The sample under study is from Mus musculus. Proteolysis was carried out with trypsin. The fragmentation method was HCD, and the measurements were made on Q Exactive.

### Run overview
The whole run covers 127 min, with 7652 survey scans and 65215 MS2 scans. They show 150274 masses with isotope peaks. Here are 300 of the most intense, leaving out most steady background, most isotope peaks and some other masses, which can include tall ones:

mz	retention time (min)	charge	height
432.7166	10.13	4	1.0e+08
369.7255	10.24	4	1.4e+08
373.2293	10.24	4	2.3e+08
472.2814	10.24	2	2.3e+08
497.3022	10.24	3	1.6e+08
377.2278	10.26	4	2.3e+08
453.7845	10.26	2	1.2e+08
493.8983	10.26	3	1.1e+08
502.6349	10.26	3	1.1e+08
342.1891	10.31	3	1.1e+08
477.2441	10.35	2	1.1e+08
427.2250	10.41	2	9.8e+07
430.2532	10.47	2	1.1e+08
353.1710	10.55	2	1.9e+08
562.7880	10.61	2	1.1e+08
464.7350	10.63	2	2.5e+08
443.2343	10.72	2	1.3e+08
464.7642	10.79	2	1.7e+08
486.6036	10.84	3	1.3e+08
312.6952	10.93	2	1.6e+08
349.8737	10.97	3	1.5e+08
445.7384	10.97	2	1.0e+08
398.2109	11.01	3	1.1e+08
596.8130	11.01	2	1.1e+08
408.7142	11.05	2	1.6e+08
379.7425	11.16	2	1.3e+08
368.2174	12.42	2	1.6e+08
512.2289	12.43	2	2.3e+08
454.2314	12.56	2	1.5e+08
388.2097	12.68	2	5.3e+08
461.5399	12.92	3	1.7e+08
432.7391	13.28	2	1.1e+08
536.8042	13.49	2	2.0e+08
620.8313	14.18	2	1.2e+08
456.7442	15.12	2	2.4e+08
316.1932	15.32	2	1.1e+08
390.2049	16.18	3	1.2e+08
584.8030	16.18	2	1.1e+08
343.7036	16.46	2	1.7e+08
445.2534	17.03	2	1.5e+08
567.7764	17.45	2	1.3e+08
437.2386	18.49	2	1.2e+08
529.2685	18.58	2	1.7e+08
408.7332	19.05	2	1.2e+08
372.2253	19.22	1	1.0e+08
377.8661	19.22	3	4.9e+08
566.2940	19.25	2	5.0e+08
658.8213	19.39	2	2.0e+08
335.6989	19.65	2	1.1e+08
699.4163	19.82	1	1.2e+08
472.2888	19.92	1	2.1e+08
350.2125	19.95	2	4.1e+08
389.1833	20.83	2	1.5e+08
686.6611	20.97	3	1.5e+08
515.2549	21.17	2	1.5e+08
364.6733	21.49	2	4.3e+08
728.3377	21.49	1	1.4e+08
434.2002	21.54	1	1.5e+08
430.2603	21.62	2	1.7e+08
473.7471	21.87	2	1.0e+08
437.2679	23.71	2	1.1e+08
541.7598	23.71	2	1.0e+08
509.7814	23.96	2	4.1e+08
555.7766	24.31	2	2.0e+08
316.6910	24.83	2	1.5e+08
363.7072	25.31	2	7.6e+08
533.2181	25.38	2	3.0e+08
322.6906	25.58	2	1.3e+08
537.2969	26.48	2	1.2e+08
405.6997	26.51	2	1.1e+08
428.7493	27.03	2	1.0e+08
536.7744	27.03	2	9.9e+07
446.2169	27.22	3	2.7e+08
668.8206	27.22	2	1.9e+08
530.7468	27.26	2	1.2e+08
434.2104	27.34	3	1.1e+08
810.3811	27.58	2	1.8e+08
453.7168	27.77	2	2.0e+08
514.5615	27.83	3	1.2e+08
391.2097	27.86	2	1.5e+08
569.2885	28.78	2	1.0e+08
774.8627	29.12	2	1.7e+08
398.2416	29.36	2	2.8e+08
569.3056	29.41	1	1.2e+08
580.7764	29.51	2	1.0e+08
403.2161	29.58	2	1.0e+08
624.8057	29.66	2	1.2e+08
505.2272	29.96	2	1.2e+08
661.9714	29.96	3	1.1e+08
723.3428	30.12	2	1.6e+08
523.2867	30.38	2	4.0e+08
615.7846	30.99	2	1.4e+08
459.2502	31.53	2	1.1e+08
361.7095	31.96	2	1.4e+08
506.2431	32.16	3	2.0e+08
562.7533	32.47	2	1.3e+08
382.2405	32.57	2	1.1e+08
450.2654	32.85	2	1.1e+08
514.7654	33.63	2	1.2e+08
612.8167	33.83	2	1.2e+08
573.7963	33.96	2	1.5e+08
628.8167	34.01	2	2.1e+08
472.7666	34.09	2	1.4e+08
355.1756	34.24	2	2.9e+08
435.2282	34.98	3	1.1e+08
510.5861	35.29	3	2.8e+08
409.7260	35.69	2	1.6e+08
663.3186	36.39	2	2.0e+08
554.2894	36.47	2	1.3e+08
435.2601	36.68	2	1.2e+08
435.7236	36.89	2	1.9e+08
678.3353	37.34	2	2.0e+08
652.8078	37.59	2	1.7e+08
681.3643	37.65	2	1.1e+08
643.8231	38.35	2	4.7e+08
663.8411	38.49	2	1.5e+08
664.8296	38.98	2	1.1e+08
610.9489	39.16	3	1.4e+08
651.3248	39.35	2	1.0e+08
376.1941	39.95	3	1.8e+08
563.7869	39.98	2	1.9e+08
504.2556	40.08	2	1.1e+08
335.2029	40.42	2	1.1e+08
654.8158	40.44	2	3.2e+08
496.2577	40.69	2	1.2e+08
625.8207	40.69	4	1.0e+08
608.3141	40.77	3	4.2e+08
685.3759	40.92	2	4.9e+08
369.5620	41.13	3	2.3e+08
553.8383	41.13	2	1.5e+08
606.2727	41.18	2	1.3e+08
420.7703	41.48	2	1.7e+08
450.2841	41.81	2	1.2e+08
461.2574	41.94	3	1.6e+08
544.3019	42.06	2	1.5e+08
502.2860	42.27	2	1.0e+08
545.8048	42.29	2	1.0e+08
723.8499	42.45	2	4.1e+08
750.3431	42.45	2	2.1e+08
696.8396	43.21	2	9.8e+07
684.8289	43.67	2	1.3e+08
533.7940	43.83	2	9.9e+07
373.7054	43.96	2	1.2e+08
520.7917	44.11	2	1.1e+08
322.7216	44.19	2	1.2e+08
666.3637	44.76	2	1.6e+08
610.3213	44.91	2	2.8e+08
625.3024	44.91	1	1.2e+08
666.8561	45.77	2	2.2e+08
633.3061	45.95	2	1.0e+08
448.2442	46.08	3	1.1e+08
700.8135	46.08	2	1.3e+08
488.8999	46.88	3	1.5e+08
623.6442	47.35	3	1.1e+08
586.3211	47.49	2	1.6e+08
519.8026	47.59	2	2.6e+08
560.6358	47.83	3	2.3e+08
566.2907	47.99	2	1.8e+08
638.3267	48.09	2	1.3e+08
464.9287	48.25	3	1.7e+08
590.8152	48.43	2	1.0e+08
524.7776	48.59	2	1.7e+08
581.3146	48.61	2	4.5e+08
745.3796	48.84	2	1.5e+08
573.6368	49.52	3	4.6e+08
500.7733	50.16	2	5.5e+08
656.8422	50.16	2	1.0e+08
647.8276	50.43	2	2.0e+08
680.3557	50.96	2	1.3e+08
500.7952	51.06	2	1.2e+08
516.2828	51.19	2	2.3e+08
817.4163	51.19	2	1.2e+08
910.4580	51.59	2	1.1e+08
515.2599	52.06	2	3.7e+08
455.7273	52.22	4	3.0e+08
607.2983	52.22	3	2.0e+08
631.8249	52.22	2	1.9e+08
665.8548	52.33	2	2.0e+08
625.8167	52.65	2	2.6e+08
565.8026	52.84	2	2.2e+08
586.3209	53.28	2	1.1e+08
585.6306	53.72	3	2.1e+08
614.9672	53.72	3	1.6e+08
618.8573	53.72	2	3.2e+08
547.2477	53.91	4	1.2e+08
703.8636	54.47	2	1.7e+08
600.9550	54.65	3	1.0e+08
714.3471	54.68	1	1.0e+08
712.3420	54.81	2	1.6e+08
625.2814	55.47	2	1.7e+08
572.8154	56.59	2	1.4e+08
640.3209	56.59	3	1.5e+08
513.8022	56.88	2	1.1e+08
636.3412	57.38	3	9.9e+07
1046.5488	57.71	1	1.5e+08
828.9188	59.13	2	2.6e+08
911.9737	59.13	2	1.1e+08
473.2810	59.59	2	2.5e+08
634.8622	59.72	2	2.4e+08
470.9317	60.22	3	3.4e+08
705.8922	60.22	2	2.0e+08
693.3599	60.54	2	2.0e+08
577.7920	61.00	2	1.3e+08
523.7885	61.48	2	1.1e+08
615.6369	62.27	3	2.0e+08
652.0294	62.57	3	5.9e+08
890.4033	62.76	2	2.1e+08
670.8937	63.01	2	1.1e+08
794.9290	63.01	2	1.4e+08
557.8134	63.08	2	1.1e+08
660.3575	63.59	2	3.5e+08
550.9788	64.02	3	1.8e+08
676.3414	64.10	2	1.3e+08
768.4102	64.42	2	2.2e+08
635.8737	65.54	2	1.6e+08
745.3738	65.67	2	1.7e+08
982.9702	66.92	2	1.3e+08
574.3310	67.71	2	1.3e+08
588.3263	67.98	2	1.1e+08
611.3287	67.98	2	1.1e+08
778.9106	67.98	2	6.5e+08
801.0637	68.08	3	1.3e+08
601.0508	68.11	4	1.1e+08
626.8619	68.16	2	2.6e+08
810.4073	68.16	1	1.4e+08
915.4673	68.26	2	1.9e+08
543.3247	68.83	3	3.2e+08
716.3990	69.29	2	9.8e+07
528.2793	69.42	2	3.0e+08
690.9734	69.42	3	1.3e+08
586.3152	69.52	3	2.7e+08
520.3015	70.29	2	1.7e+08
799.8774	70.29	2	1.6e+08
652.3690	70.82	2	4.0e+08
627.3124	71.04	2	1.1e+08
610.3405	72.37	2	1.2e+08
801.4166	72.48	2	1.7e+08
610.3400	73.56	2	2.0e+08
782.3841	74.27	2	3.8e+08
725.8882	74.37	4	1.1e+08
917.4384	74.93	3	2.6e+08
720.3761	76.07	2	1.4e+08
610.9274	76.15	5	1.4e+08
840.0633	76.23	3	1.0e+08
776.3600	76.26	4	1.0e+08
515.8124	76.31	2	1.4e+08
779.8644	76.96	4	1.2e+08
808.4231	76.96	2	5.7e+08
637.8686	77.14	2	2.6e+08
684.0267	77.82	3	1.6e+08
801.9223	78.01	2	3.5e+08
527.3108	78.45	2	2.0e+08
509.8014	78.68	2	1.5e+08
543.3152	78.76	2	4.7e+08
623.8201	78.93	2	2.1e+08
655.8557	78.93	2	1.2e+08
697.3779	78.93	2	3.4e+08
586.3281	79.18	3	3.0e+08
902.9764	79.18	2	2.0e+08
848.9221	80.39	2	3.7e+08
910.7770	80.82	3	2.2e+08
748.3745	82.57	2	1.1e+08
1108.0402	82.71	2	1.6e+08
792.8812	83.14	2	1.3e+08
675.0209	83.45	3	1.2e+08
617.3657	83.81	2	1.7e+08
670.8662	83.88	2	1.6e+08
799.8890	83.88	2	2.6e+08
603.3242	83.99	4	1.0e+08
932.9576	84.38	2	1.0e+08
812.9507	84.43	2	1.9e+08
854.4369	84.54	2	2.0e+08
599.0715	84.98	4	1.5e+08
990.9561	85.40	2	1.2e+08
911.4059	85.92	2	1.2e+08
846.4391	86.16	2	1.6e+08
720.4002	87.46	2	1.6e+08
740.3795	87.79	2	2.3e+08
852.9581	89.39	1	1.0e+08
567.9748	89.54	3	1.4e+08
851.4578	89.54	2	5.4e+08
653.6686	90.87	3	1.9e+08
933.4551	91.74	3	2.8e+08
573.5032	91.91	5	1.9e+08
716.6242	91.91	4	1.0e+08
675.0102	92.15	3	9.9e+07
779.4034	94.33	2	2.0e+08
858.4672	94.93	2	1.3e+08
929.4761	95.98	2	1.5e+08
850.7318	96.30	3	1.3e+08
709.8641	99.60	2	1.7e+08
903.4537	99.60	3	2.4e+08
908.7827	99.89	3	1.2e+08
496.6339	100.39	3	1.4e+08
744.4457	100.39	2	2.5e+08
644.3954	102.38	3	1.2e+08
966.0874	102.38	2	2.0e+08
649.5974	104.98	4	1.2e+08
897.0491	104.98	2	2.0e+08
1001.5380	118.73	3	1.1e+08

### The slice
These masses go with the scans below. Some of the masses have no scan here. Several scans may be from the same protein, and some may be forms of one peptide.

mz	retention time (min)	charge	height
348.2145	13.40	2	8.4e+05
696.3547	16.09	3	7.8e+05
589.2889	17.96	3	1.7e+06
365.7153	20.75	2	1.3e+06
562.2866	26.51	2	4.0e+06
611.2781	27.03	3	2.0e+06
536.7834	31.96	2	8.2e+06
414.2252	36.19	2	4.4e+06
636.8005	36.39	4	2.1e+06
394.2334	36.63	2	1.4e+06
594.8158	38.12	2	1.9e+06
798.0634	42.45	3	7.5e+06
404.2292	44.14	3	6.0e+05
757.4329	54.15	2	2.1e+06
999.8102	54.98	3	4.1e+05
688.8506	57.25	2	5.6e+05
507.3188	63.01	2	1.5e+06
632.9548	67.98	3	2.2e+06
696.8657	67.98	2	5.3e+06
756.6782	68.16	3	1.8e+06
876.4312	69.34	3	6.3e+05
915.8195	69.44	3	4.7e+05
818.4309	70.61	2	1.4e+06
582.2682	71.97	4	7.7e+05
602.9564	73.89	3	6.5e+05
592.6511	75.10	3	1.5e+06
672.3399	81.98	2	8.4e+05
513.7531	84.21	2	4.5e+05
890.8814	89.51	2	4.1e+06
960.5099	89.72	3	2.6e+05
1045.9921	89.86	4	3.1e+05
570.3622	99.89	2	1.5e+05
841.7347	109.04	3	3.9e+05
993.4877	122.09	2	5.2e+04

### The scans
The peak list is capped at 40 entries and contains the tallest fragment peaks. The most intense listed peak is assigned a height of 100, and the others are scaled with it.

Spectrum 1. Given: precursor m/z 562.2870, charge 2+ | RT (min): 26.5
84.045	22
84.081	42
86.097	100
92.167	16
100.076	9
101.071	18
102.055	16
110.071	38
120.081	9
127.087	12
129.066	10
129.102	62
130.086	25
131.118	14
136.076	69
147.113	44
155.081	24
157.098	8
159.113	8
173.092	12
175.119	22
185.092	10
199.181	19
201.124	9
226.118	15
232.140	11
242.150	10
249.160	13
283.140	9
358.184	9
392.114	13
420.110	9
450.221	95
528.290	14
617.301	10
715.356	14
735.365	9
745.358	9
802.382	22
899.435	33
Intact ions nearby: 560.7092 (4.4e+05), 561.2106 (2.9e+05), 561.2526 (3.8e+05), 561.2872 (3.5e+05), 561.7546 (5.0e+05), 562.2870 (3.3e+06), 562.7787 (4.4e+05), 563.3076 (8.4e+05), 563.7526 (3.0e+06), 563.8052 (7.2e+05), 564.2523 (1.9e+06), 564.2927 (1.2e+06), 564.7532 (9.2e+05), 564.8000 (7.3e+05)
Match: unassigned

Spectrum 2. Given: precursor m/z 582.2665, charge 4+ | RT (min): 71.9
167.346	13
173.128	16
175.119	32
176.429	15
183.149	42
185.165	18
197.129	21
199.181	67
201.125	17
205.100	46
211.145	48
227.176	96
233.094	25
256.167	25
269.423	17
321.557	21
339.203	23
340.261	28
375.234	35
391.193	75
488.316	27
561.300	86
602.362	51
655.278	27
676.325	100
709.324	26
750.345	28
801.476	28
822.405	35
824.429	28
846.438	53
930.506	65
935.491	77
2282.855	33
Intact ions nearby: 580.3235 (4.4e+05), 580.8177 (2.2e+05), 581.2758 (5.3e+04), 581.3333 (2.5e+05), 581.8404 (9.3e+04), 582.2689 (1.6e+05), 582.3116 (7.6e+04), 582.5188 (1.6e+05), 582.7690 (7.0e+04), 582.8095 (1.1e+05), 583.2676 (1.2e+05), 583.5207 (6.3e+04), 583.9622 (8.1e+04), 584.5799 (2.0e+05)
Match: TNGLGNHANESAHNMTDGLSER isolated at M+1
ID confidence: 50%
Not ruled out: TN[Deamidated]GLGNHANESAHNMTDGLSER (confidence 5%)
Peak annotations (first sequence): y1 (175.119) | y3 (391.193) | y5 (561.300) | y6 (676.325)

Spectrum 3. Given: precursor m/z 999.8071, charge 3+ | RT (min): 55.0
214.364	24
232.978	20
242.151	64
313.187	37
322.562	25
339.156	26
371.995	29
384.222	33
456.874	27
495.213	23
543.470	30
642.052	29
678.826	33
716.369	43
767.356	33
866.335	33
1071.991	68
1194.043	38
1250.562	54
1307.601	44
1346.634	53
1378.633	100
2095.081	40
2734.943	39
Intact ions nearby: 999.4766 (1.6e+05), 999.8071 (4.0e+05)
Match: LQAALDNEAGGRPAM[Oxidation]EPGN[Deamidated]GSLDLGGDAAGR
ID confidence: 35%
Peak annotations: b2 (242.151) | b3 (313.187) | b4 (384.222) | y8 (716.369) | y23^2 (1071.991) | y27^2 (1307.601) | y29-64^2 (1346.634) | y29^2 (1378.633)

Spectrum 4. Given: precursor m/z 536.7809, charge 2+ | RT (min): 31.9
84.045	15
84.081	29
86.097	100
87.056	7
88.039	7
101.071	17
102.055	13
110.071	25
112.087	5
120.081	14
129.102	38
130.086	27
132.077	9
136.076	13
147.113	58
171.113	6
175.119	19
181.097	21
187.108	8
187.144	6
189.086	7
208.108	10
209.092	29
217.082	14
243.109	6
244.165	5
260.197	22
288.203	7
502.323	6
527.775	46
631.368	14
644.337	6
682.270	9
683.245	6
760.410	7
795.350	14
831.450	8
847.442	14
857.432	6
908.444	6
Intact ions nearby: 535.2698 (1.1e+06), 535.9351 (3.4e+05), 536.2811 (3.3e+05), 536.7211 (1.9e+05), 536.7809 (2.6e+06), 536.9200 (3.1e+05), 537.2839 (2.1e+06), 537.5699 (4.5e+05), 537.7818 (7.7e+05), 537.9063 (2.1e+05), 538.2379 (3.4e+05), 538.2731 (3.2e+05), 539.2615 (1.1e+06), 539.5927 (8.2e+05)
Match: QPSEEEIIK
ID confidence: 99%
Peak annotations: imm E-18 (84.045) | imm K-17 (84.081) | imm L/I (86.097) | a1 (101.071) | imm E (102.055) | y1-18 (129.102) | y1-17 (130.086) | y1 (147.113) | int(SE-28) (189.086) | b2-18 (208.108) | b2-17 (209.092) | int(SE) (217.082) | y2 (260.197) | y4 (502.323) | precursor-18^2 (527.775) | y5 (631.368) | b6-18 (682.270) | y6 (760.410) | b7-18 (795.350) | y7 (847.442) | b8-18 (908.444)

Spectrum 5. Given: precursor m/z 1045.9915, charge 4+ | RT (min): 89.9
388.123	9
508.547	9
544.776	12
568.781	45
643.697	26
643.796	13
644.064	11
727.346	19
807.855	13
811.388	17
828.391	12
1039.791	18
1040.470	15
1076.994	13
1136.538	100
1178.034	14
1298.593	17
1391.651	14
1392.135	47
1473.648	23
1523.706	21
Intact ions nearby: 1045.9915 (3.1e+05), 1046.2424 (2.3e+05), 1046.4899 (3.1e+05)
Match: SQGHGFITPEN[Deamidated]GSEDIFVHVSDIEGEYVPVEGDEVTYK
ID confidence: 45%
Peak annotations: y10^2 (568.781) | b7 (727.346) | y7 (811.388) | b8 (828.391) | b20^2 (1076.994) | y10 (1136.538) | b22^2 (1178.034) | b26^2 (1392.135) | b27^2 (1473.648)

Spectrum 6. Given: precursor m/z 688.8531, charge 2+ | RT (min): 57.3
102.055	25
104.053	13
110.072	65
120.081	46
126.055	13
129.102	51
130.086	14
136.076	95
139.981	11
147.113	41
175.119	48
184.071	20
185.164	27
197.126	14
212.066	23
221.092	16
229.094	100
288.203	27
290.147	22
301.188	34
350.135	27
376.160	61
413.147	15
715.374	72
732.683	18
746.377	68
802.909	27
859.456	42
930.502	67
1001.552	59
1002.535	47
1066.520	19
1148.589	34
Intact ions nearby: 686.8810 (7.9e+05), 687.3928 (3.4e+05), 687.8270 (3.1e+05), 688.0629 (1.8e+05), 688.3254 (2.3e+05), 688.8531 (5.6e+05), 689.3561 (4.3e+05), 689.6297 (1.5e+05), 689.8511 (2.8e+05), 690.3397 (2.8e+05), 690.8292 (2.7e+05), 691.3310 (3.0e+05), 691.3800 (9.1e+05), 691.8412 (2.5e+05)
Match: NNFAALTNLQDR
ID confidence: 99%
Peak annotations: imm F (120.081) | y1 (175.119) | b2-17 (212.066) | b2 (229.094) | y2 (290.147) | b3 (376.160) | y6 (746.377) | y7 (859.456) | y8 (930.502) | y9 (1001.552) | y10 (1148.589)

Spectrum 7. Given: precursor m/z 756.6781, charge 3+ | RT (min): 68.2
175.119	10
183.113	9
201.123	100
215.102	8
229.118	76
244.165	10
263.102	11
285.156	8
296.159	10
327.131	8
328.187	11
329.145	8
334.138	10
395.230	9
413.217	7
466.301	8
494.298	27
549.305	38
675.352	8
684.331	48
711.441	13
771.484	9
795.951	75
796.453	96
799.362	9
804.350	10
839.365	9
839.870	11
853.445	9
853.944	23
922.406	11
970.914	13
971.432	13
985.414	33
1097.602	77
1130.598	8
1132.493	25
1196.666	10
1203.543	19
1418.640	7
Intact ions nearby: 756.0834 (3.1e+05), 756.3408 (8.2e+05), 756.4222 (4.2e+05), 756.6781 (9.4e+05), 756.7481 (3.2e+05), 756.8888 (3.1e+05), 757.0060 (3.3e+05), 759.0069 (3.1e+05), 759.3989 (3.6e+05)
Match: DLVDFASTSQ[Deamidated]AFGEDPSSHEK
ID confidence: 75%
Not ruled out: DLVDFASTSQAFGEDPSSHEK isolated at M+1 (confidence 15%)
Peak annotations (first sequence): a2 (201.123) | b2 (229.118) | b3 (328.187) | int(DFA) (334.138) | y3 (413.217) | y6 (684.331) | y7 (799.362) | y15^2 (804.350) | y16^2 (839.870) | y18^2 (970.914) | y9 (985.414) | y10 (1132.493) | y11 (1203.543)

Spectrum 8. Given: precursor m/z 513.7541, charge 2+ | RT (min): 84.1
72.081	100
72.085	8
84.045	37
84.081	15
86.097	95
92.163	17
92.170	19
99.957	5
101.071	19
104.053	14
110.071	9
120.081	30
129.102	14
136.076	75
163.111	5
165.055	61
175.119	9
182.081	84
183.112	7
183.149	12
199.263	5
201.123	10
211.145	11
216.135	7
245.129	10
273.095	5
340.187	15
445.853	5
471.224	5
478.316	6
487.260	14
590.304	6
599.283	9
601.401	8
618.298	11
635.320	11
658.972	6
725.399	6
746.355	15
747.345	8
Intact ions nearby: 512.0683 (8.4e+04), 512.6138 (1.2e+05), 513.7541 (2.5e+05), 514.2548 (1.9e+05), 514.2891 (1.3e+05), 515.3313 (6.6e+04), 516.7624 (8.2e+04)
Match: FPLEMQVY
ID confidence: 98%
Peak annotations: imm V (72.081) | imm E-18 (84.045) | imm L/I (86.097) | imm Q (101.071) | imm M (104.053) | imm F (120.081) | imm Y (136.076) | y1 (182.081) | int(PL-28) (183.149) | int(PL) (211.145) | b2 (245.129) | int(PLE) (340.187) | b4 (487.260) | a5 (590.304) | int(PLEMQ) (599.283) | b5 (618.298) | b6 (746.355)

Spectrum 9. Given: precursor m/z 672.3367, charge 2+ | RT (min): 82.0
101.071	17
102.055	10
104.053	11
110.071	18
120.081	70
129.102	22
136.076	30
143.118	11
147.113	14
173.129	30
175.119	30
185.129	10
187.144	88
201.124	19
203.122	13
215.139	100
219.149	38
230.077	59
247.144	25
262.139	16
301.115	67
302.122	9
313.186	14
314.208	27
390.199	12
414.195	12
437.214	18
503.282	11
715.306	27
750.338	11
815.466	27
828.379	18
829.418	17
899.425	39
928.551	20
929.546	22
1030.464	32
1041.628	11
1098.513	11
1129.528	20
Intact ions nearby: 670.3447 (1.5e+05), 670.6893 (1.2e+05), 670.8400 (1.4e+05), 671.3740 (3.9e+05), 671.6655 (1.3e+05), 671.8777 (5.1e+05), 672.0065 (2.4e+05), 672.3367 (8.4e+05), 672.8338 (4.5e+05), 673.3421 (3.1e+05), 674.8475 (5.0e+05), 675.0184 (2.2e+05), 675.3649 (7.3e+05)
Match: TLVMAIYDFDR
ID confidence: 99%
Peak annotations: imm M (104.053) | imm F (120.081) | imm Y (136.076) | y1 (175.119) | int(AI) (185.129) | a2 (187.144) | b2 (215.139) | b3 (314.208) | y3 (437.214) | y5 (715.306) | y6 (828.379) | y7 (899.425) | y8 (1030.464) | y9 (1129.528)
Probable co-eluting peptide: DNALLAQLIQDK (2+, m/z 671.38): y1 (147.113) | b2 (230.077) | y2 (262.139) | b3 (301.115) | y3 (390.199) | b4 (414.195) | y4 (503.282) | y7 (815.466) | y8 (928.551) | y9 (1041.628)

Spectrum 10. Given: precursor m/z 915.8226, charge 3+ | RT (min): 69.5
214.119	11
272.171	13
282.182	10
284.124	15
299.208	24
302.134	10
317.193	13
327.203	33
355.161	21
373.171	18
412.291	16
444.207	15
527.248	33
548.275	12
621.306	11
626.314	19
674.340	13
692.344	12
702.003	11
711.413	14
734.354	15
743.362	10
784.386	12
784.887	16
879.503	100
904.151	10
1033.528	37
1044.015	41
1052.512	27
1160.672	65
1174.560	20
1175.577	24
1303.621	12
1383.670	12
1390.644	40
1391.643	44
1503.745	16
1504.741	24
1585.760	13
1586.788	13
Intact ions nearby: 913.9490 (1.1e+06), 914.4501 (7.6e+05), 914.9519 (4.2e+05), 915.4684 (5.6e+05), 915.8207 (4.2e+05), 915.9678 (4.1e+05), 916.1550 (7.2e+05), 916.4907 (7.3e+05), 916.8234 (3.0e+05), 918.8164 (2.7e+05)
Match: ERPPTELSTTEAATTPALPAPTLQPR
ID confidence: 60%
Peak annotations: y2 (272.171) | int(PAL) (282.182) | int(TEA-18) (284.124) | int(TEA) (302.134) | int(TEAA) (373.171) | b11^2 (621.306) | b13^2 (692.344) | y6 (711.413) | b14-17^2 (734.354) | b15-18^2 (784.386) | b15-18^2 13C (784.887) | y8 (879.503) | y11 (1160.672) | b13 (1383.670) | b15 (1585.760)
Probable co-eluting peptide: GVGIISEGNETVEDIAAR (2+, m/z 915.47): b3 (214.119) | y3 (317.193) | b4 (327.203) | y6 (674.340) | y11 (1174.560) | y13 (1390.644)

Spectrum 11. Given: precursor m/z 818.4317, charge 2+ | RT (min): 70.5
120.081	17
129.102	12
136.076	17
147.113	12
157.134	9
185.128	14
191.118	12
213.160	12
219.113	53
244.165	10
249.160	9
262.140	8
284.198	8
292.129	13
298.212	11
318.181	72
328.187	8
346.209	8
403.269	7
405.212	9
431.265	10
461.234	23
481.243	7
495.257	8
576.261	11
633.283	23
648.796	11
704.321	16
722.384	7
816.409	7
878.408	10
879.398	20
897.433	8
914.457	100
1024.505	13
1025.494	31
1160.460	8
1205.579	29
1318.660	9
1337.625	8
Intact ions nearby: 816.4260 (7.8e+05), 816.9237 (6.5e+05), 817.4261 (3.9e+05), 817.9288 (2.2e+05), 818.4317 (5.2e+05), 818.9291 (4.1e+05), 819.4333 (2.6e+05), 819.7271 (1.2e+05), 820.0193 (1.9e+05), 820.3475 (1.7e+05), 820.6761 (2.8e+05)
Match: FAVLYQPLAGN[Deamidated]DQAK
ID confidence: 99%
Peak annotations: imm F (120.081) | y1-18 (129.102) | imm Y (136.076) | y1 (147.113) | int(LA-28) (157.134) | int(LA) (185.128) | a2 (191.118) | int(VL) (213.160) | b2 (219.113) | int(AVL) (284.198) | int(YQ) (292.129) | b3 (318.181) | y3 (346.209) | a4 (403.269) | int(LYQ) (405.212) | b4 (431.265) | y4 (461.234) | y5 (576.261) | y6 (633.283) | y7 (704.321) | b6 (722.384) | y9-17 (897.433) | y9 (914.457) | y10-18 (1024.505) | y10-17 (1025.494) | y11 (1205.579) | y12 (1318.660)

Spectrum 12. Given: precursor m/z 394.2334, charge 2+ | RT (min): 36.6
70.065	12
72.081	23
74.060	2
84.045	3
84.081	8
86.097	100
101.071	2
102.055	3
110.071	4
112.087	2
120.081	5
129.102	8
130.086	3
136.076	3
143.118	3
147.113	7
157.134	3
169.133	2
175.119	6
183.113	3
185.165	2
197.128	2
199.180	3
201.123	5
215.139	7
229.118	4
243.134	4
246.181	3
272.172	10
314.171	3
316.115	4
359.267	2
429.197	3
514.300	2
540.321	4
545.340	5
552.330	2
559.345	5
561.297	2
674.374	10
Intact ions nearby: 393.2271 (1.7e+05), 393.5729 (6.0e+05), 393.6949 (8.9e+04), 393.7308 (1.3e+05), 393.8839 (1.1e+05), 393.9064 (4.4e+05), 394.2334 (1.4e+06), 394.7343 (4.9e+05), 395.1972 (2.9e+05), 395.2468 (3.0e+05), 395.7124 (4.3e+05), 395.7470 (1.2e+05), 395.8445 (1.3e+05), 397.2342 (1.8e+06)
Match: LDAELVK
ID confidence: 50%
Peak annotations: imm V (72.081) | imm E-18 (84.045) | imm K-17 (84.081) | imm L/I (86.097) | imm E (102.055) | y1-18 (129.102) | y1-17 (130.086) | y1 (147.113) | a2 (201.123) | int(EL-28) (215.139) | b2 (229.118) | int(EL) (243.134) | y2 (246.181) | int(AEL) (314.171) | int(DAE) (316.115) | y3 (359.267) | b4 (429.197) | y5 (559.345) | y6 (674.374)

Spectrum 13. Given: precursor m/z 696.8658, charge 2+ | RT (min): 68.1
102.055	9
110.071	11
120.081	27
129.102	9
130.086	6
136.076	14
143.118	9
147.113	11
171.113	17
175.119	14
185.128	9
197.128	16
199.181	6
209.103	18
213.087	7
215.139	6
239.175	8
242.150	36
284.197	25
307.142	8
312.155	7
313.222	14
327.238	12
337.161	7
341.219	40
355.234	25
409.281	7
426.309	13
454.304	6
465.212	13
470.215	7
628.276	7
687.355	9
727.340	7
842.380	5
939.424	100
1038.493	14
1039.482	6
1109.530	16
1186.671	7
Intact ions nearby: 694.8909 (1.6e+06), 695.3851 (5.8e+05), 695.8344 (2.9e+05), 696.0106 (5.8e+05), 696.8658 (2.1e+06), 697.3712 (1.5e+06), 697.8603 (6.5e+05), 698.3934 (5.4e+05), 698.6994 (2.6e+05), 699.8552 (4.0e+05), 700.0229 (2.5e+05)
Match: IGIAVPDVYSAC[Carbamidomethyl]K
ID confidence: 99%
Peak annotations: y1-18 (129.102) | y1-17 (130.086) | imm Y (136.076) | a2 (143.118) | y1 (147.113) | b2 (171.113) | int(IA) (185.128) | int(VP) (197.128) | int(PD) (213.087) | int(GIA) (242.150) | b3 (284.197) | y2 (307.142) | int(VPD) (312.155) | a4 (327.238) | int(GIAV) (341.219) | b4 (355.234) | a5 (426.309) | b5 (454.304) | y4 (465.212) | y8^2 (470.215) | y5 (628.276) | y6 (727.340) | y7 (842.380) | y8 (939.424) | y9 (1038.493) | y10 (1109.530)

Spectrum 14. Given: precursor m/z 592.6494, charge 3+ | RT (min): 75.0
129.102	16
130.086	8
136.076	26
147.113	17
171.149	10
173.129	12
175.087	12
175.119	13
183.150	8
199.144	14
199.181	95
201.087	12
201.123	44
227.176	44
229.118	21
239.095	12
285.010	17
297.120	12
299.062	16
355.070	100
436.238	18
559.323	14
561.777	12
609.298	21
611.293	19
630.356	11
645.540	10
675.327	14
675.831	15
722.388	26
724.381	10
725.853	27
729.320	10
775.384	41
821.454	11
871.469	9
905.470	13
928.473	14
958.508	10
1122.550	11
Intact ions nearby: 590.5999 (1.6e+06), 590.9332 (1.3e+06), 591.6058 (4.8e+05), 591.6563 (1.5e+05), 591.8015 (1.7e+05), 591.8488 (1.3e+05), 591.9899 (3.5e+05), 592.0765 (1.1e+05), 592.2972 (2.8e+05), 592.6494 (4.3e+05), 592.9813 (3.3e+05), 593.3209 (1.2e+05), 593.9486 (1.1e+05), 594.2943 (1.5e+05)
Match: LIVTFDEHVISNNFK
ID confidence: 99%
Peak annotations: y1-18 (129.102) | y1-17 (130.086) | y1 (147.113) | a2 (199.181) | b2 (227.176) | y5 (609.298) | y11^2 (675.327) | y11^2 13C (675.831) | y6 (722.388) | y12^2 (725.853) | y13^2 (775.384) | y7 (821.454) | y8 (958.508)

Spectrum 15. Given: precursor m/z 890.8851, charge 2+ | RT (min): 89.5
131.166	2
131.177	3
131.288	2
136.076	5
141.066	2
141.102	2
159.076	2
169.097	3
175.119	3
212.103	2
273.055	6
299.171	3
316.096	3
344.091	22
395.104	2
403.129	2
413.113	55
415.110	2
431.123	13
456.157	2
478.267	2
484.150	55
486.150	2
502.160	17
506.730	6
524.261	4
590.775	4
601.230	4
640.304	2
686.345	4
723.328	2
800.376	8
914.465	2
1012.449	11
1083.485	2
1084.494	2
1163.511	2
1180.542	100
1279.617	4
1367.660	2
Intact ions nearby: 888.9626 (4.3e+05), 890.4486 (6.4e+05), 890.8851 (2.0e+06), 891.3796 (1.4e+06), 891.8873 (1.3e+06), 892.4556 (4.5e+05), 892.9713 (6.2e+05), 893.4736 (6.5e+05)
Match: C[Pyro-carbamidomethyl]EASAVPAPDFEWYR
ID confidence: 75%
Peak annotations: imm Y (136.076) | int(AS-18) (141.066) | int(PA-28) (141.102) | int(AS) (159.076) | int(PA) (169.097) | y1 (175.119) | b2 (273.055) | a3 (316.096) | b3 (344.091) | a4 (403.129) | b4-18 (413.113) | b4 (431.123) | b5-18 (484.150) | b5 (502.160) | y7^2 (506.730) | y3 (524.261) | y9^2 (590.775) | b6 (601.230) | y10^2 (640.304) | y5 (800.376) | y7 (1012.449) | y8 (1083.485) | y8 13C (1084.494) | y9-17 (1163.511) | y9 (1180.542) | y10 (1279.617)

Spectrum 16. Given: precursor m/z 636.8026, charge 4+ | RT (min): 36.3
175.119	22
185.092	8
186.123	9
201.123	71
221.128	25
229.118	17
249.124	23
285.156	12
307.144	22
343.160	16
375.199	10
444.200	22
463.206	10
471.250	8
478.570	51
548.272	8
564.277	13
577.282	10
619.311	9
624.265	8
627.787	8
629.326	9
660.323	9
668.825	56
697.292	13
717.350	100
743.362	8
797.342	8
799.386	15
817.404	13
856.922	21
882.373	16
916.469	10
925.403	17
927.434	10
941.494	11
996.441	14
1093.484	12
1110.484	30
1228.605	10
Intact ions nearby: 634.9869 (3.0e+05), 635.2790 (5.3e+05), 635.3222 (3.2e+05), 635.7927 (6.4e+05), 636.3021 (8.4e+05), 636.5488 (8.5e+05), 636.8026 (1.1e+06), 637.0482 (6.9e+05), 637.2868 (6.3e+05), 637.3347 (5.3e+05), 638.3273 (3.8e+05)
Match: DLSEGHSAQANPPSGPAGAGNALHC[Carbamidomethyl]K isolated at M+1
ID confidence: 90%
Peak annotations: int(PS) (185.092) | a2 (201.123) | b2 (229.118) | y2 (307.144) | y3 (444.200) | b9^2 (463.206) | y15^3 (478.570) | y11^2 (548.272) | y14^2 (668.825) | y15^2 (717.350) | b8 (797.342) | y7 (799.386) | b9 (925.403) | y9 (927.434) | b10 (996.441) | b11 (1110.484)

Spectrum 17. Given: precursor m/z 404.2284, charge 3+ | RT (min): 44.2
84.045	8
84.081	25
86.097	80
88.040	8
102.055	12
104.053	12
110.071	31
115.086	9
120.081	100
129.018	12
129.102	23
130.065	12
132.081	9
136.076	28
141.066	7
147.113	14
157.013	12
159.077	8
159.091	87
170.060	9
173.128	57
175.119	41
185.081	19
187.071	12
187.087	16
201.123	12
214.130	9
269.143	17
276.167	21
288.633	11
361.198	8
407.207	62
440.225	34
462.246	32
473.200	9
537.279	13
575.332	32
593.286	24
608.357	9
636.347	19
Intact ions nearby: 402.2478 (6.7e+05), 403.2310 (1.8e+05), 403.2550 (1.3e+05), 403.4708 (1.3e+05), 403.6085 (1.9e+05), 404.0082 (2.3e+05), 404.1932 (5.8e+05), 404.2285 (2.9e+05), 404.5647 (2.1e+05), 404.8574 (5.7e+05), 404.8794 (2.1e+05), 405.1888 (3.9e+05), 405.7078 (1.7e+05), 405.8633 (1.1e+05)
Match: GRPEPVITWR
ID confidence: 99%
Peak annotations: imm E-18 (84.045) | imm L/I (86.097) | imm E (102.055) | imm W (159.091) | y1 (175.119) | b2 (214.130) | b5^2 (269.143) | y2 (361.198) | b4 (440.225) | y3 (462.246) | b5 (537.279) | y4 (575.332) | b6 (636.347)

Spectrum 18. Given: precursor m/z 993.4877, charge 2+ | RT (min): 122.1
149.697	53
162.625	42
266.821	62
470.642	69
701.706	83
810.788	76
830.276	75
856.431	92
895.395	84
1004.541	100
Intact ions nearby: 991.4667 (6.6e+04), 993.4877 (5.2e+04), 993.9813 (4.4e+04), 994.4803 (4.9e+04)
Match: MANHVLDNSGEWSLTRR
ID confidence: 40%
Peak annotations: b8 (895.395) | y8 (1004.541)

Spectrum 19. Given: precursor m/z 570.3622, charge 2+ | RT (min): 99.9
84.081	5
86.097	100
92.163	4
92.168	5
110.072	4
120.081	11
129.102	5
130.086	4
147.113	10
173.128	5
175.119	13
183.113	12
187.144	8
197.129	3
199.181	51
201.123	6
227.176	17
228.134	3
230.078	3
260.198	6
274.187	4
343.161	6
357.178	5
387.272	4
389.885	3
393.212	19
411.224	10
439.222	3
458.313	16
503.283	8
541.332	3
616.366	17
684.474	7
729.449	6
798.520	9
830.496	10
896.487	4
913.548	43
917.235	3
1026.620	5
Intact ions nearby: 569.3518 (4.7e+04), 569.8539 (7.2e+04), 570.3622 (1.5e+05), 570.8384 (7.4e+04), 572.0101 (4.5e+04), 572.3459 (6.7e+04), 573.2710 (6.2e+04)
Match: LLDNLLALVR
ID confidence: 99%
Peak annotations: imm L/I (86.097) | y1 (175.119) | a2 (199.181) | b2 (227.176) | int(NL) (228.134) | int(DN) (230.078) | y2 (274.187) | int(LDN) (343.161) | y3 (387.272) | b4-17 (439.222) | y4 (458.313) | y6 (684.474) | y7 (798.520) | y8 (913.548) | y9 (1026.620)

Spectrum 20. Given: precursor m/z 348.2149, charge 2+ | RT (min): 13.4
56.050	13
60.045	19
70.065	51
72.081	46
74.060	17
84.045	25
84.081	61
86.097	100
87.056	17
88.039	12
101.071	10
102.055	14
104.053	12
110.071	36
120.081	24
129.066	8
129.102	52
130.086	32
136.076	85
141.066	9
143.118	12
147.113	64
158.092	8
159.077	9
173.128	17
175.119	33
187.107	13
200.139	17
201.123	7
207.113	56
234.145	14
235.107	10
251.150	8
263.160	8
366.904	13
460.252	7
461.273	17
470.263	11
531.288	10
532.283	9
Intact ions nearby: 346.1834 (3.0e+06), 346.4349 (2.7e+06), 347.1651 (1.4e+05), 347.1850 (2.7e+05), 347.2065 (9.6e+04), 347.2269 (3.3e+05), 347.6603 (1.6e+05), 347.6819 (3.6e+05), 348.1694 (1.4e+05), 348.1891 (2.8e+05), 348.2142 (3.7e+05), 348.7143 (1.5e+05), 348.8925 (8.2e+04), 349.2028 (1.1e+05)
Match: GIHGLAK
ID confidence: 85%
Peak annotations: imm K-17 (84.081) | imm L/I (86.097) | imm H (110.071) | y1-18 (129.102) | y1-17 (130.086) | a2 (143.118) | y1 (147.113) | y2-18 (200.139) | y2-17 (201.123) | y5^2 (263.160)

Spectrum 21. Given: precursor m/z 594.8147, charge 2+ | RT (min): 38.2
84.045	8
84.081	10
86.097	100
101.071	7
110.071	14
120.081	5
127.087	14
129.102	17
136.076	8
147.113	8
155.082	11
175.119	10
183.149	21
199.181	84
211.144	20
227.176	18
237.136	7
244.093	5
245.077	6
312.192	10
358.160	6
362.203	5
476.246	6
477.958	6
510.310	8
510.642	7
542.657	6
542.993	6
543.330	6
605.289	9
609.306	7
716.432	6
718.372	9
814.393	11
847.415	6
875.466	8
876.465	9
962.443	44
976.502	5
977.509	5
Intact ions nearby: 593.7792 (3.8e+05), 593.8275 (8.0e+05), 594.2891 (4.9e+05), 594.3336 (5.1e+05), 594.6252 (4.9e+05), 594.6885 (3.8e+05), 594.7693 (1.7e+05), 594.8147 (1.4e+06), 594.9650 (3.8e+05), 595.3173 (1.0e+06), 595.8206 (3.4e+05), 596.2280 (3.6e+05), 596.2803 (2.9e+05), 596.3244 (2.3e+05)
Match: LIDELENSQK
ID confidence: 99%
Peak annotations: imm E-18 (84.045) | imm K-17 (84.081) | imm L/I (86.097) | imm Q (101.071) | y1-18 (129.102) | y1 (147.113) | a2 (199.181) | b2 (227.176) | int(EN) (244.093) | int(DE) (245.077) | int(IDE) (358.160) | y3 (362.203) | y4 (476.246) | y5 (605.289) | y6 (718.372) | y7 (847.415) | y8 (962.443)

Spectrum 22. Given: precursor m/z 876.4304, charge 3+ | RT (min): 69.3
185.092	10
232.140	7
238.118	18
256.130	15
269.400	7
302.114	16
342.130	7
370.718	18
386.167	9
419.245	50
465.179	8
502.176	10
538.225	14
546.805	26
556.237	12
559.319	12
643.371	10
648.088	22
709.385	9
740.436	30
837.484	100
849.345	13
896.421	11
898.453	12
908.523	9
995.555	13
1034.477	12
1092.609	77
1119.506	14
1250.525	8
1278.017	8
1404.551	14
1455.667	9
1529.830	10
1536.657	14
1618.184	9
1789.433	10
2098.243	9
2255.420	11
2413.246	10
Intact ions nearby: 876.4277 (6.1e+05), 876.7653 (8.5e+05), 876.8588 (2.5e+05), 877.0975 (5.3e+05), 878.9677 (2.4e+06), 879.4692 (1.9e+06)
Match: WDYPEGTPSGGSSTLPSAPPPASAGLK
ID confidence: 90%
Peak annotations: int(PS) (185.092) | int(GTP-18) (238.118) | int(GTP) (256.130) | b2 (302.114) | y8^2 (370.718) | int(PSGGS) (386.167) | y9^2 (419.245) | b3 (465.179) | y12^2 (546.805) | y7 (643.371) | y8 (740.436) | y9 (837.484) | b7 (849.345) | y10 (908.523) | y11 (995.555) | y12 (1092.609)

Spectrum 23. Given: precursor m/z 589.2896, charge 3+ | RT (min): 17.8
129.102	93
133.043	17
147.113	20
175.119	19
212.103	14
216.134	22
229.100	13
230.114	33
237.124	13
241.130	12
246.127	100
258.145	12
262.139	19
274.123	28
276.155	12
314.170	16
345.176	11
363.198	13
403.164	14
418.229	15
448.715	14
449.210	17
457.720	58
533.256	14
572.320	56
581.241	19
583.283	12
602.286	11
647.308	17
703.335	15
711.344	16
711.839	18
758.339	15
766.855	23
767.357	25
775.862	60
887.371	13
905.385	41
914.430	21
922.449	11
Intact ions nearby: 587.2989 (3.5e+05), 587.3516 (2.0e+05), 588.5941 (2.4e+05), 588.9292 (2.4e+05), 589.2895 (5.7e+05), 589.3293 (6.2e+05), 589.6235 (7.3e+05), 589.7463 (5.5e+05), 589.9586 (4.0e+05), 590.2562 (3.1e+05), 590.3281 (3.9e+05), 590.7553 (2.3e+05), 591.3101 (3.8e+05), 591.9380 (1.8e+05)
Match: SKEEQELHDIH[Carbamidomethyl]STR
ID confidence: 20%
Not ruled out: SKEEQELH[Carbamidomethyl]DIHSTR (confidence 20%)
Peak annotations (first sequence): y1 (175.119) | b2 (216.134) | b4-17^2 (229.100) | b3 (345.176) | y3 (363.198) | precursor-18^3 (583.283) | y11^2 (711.344) | y12-18^2 (766.855) | y12-17^2 (767.357) | y12^2 (775.862) | y7 (922.449)

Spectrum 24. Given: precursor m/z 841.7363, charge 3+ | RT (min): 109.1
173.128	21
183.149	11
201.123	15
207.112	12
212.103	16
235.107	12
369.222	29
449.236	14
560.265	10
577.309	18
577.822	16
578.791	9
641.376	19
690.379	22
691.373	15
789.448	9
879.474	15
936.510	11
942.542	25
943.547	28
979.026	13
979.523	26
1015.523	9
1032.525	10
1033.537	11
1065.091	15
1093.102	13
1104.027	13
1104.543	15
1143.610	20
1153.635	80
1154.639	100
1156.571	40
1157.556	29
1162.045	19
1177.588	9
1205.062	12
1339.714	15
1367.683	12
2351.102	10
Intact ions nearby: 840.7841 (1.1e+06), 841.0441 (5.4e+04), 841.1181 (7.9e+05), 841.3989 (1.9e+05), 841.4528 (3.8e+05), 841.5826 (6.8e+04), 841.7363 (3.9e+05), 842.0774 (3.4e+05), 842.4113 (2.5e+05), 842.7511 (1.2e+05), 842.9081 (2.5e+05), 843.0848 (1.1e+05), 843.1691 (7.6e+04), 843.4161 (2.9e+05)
Match: LSDSSTEFMHEIIDQVLQGSTGK isolated at M+1
ID confidence: 70%
Peak annotations: a2 (173.128) | b2 (201.123) | y5 (449.236) | y6-17 (560.265) | y7 (690.379) | y8 (789.448) | y10 (1032.525) | y10 13C (1033.537) | y20^2 (1104.027) | y22^2 (1205.062)

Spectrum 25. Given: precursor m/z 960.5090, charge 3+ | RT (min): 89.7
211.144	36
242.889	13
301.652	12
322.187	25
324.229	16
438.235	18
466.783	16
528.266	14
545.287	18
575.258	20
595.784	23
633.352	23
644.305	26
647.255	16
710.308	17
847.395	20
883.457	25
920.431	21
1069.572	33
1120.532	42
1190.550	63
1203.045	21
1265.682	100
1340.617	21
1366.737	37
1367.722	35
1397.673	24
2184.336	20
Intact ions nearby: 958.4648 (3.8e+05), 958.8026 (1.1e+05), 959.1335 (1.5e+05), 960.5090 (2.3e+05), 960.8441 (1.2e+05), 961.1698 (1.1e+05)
Match: HALPAGGGAAGSGDAPLLTPVSVQNFAYLK
ID confidence: 60%
Peak annotations: int(LP) (211.144) | b3 (322.187) | int(PLL) (324.229) | b15^2 (595.784) | y11^2 (633.352) | b16^2 (644.305) | y7 (883.457) | y9 (1069.572) | b15 (1190.550) | y11 (1265.682) | y12 (1366.737)

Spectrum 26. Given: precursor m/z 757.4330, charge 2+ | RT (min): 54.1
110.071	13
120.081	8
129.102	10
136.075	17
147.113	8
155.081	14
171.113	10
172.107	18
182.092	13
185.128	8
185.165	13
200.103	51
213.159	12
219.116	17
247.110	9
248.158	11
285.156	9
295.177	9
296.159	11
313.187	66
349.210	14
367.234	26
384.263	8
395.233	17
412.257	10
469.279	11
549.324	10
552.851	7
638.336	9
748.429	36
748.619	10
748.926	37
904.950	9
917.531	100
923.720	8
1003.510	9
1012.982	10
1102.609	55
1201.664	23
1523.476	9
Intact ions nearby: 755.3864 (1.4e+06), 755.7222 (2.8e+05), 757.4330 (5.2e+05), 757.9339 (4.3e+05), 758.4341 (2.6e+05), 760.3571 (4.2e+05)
Match: QALVGQPASLTVTTK
ID confidence: 99%
Peak annotations: y1-18 (129.102) | y1 (147.113) | a2 (172.107) | b2-18 (182.092) | int(AL) (185.128) | int(LV-28) (185.165) | b2 (200.103) | int(LV) (213.159) | y2 (248.158) | int(VGQ) (285.156) | b3-18 (295.177) | b3-17 (296.159) | b3 (313.187) | y3 (349.210) | a4 (384.263) | b4-17 (395.233) | b4 (412.257) | b5 (469.279) | y5 (549.324) | precursor-18^2 (748.429) | precursor-17^2 (748.926) | y9 (917.531) | y11 (1102.609) | y12 (1201.664)

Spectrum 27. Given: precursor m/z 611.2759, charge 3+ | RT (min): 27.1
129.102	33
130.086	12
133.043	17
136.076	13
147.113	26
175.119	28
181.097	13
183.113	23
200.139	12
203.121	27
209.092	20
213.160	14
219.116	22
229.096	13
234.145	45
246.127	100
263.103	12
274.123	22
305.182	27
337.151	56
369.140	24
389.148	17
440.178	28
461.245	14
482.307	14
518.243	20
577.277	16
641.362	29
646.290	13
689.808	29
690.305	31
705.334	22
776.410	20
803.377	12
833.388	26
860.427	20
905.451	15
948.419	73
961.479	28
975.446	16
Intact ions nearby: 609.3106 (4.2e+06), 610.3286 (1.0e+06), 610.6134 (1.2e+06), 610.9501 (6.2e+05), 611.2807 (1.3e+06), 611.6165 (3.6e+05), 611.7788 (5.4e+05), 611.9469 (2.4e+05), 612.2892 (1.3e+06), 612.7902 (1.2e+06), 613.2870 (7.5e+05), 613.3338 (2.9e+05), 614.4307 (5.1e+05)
Match: EPQVSTTTHYN[Deamidated]HMGTK
ID confidence: 70%
Peak annotations: y1-18 (129.102) | y1-17 (130.086) | imm Y (136.076) | y1 (147.113) | b2-18 (209.092) | y3 (305.182) | b3-18 (337.151) | y11^2 (646.290) | y12^2 (689.808) | y12^2 13C (690.305) | y14^2 (803.377)

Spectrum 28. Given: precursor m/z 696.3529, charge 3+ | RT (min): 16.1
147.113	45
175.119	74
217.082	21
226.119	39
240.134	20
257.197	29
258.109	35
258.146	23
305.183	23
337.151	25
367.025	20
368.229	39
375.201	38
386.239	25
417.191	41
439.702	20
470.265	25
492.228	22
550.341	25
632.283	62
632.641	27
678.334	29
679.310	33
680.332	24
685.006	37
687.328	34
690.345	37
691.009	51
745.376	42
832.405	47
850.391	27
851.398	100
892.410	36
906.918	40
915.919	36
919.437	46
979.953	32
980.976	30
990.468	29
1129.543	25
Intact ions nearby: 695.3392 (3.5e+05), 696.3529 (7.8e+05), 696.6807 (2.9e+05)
Match: KKEPQVSTTTHYNHMGTK
ID confidence: 90%
Peak annotations: y1 (147.113) | b2 (257.197) | y3 (305.183) | b3-18 (368.229) | b3 (386.239) | y7-17^2 (417.191) | y6 (687.328) | precursor-18^3 (690.345) | y7 (850.391) | y15^2 (851.398) | y16-18^2 (906.918) | y16^2 (915.919)

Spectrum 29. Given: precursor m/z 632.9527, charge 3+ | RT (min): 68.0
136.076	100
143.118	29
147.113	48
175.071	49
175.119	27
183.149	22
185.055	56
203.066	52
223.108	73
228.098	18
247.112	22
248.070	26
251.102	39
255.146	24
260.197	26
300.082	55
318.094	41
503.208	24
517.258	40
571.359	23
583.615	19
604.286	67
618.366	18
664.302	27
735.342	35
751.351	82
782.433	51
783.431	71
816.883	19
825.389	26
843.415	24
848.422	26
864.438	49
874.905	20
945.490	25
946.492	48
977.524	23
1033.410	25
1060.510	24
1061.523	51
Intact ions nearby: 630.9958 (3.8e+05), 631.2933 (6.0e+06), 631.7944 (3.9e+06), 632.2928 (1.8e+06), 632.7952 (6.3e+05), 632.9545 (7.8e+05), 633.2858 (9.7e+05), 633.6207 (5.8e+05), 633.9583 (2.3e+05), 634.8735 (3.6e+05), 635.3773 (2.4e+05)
Match: SC[Carbamidomethyl]ESGDHFIIFSGGMPR
ID confidence: 90%
Peak annotations: y1 (175.119) | b2 (248.070) | y2-17 (255.146) | y5 (517.258) | y6 (604.286) | y7 (751.351) | y15-17^2 (816.883) | y15^2 (825.389) | y8 (864.438) | y9 (977.524) | b9 (1033.410)

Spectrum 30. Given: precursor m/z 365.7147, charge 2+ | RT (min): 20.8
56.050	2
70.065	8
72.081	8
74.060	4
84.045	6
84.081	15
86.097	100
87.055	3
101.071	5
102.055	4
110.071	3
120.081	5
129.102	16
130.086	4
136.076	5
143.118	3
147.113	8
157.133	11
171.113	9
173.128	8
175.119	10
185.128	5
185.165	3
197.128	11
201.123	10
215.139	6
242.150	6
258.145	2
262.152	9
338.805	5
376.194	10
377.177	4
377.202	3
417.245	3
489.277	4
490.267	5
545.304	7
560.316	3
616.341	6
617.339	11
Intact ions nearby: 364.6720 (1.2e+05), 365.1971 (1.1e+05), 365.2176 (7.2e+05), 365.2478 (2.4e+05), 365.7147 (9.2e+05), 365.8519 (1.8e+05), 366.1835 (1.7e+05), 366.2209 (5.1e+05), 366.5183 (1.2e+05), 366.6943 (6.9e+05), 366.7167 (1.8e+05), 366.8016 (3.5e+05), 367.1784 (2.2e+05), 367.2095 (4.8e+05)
Match: LGALGGSR
ID confidence: 99%
Peak annotations: imm L/I (86.097) | a2 (143.118) | int(AL-28) (157.133) | b2 (171.113) | y1 (175.119) | int(AL) (185.128) | b3 (242.150) | y2 (262.152) | y4 (376.194) | y5 (489.277) | y6 (560.316) | y7 (617.339)

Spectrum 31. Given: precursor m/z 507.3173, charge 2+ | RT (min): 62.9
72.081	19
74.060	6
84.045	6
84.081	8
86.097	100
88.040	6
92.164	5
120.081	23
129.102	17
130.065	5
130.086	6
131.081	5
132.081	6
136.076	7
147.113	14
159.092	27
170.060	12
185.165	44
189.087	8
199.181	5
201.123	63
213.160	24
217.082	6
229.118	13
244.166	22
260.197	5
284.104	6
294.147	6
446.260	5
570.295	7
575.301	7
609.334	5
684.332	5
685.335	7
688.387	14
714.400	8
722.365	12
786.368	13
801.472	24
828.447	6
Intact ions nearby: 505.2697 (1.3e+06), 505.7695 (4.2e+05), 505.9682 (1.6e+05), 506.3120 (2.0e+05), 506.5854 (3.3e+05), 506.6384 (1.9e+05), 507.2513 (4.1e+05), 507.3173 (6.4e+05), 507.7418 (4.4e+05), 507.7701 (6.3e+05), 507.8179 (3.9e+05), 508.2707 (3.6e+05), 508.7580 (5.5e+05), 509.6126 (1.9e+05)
Match: LVILEGELK
ID confidence: 99%
Peak annotations: imm V (72.081) | imm E-18 (84.045) | imm K-17 (84.081) | imm L/I (86.097) | y1-18 (129.102) | y1-17 (130.086) | y1 (147.113) | a2 (185.165) | b2 (213.160) | y2 (260.197) | y4 (446.260) | y5 (575.301) | y6 (688.387) | y7 (801.472)

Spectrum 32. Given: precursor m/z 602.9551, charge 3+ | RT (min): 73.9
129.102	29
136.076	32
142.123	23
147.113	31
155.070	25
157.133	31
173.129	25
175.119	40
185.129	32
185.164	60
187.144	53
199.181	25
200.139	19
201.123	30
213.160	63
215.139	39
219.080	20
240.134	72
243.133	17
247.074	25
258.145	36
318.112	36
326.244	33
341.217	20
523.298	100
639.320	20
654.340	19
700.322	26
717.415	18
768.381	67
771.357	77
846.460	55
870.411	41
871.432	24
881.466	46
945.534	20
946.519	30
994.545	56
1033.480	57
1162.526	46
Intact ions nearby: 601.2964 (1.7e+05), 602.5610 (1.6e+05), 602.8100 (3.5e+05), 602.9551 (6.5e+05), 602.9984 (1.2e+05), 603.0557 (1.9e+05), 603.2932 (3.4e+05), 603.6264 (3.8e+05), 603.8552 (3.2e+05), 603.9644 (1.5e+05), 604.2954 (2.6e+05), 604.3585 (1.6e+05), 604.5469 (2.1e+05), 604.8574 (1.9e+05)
Match: ITDMALEYVAC[Carbamidomethyl]DLHR
ID confidence: 99%
Peak annotations: imm Y (136.076) | y1 (175.119) | a2 (187.144) | b2 (215.139) | int(DMA) (318.112) | y5 (700.322) | y6 (771.357) | y7 (870.411) | y8 (1033.480) | y9 (1162.526)

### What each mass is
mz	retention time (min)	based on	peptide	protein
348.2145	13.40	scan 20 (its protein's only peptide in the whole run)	GIHGLAK	Fen1 (rests on one peptide)
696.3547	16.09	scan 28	KKEPQVSTTTHYNHMGTK	Ptprz1
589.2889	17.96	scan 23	SKEEQELHDIH[Carbamidomethyl]STR (only a guess)	Gpm6a, if the peptide is right
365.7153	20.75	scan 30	LGALGGSR	Rmdn3
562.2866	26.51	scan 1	not assigned	-
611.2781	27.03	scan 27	EPQVSTTTHYN[Deamidated]HMGTK (uncertain)	Ptprz1, if the peptide is right
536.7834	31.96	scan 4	QPSEEEIIK	Pea15
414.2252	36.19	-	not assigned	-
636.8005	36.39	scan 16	DLSEGHSAQANPPSGPAGAGNALHC[Carbamidomethyl]K isolated at M+1	Slc6a5
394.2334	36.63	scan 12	LDAELVK (only a guess)	-
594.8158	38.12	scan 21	LIDELENSQK	Kif21a
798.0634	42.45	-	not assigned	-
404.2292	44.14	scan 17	GRPEPVITWR	Lsamp
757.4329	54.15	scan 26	QALVGQPASLTVTTK	Trim3
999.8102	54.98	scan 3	LQAALDNEAGGRPAM[Oxidation]EPGN[Deamidated]GSLDLGGDAAGR (only a guess)	Hnrnpu, if the peptide is right
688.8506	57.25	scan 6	NNFAALTNLQDR	Pde4d
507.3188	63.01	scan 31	LVILEGELK	Tpm4
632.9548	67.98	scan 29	SC[Carbamidomethyl]ESGDHFIIFSGGMPR	Llgl1
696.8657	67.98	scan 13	IGIAVPDVYSAC[Carbamidomethyl]K	Glo1
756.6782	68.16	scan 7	DLVDFASTSQ[Deamidated]AFGEDPSSHEK (uncertain)	Clmn
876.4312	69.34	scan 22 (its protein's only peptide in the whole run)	WDYPEGTPSGGSSTLPSAPPPASAGLK	Nbdy (rests on one peptide)
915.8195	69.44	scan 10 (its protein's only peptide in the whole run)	ERPPTELSTTEAATTPALPAPTLQPR (uncertain)	Chrm4, if the peptide is right (rests on one peptide)
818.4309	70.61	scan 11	FAVLYQPLAGN[Deamidated]DQAK	Ptprz1
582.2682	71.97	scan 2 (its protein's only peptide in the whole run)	TNGLGNHANESAHNMTDGLSER isolated at M+1 (uncertain)	Palmd, if the peptide is right (rests on one peptide)
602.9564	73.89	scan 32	ITDMALEYVAC[Carbamidomethyl]DLHR	Fbxl16
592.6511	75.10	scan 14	LIVTFDEHVISNNFK	Rap1gap
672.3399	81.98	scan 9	TLVMAIYDFDR	Syt2
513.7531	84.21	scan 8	FPLEMQVY	Ptprz1
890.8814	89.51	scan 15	C[Pyro-carbamidomethyl]EASAVPAPDFEWYR (uncertain)	Lsamp, if the peptide is right
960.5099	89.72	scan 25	HALPAGGGAAGSGDAPLLTPVSVQNFAYLK (uncertain)	Tcp11l1, if the peptide is right
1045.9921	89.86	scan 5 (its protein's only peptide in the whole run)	SQGHGFITPEN[Deamidated]GSEDIFVHVSDIEGEYVPVEGDEVTYK (only a guess)	Csdc2, if the peptide is right (rests on one peptide)
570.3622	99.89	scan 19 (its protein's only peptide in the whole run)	LLDNLLALVR	Xpo5 (rests on one peptide)
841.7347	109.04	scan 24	LSDSSTEFMHEIIDQVLQGSTGK isolated at M+1 (uncertain)	Clmn, if the peptide is right
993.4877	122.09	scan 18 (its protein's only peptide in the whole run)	MANHVLDNSGEWSLTRR (only a guess)	Dcakd, if the peptide is right (rests on one peptide)

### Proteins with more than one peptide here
- Scans 8, 11 and 28: 3 peptides of Receptor-type tyrosine-protein phosphatase zeta (Ptprz1, B9EKR1). These scans cover residues 149-156, 346-360 and 456-473 of its 2312 residues. Scan 27 may belong here too.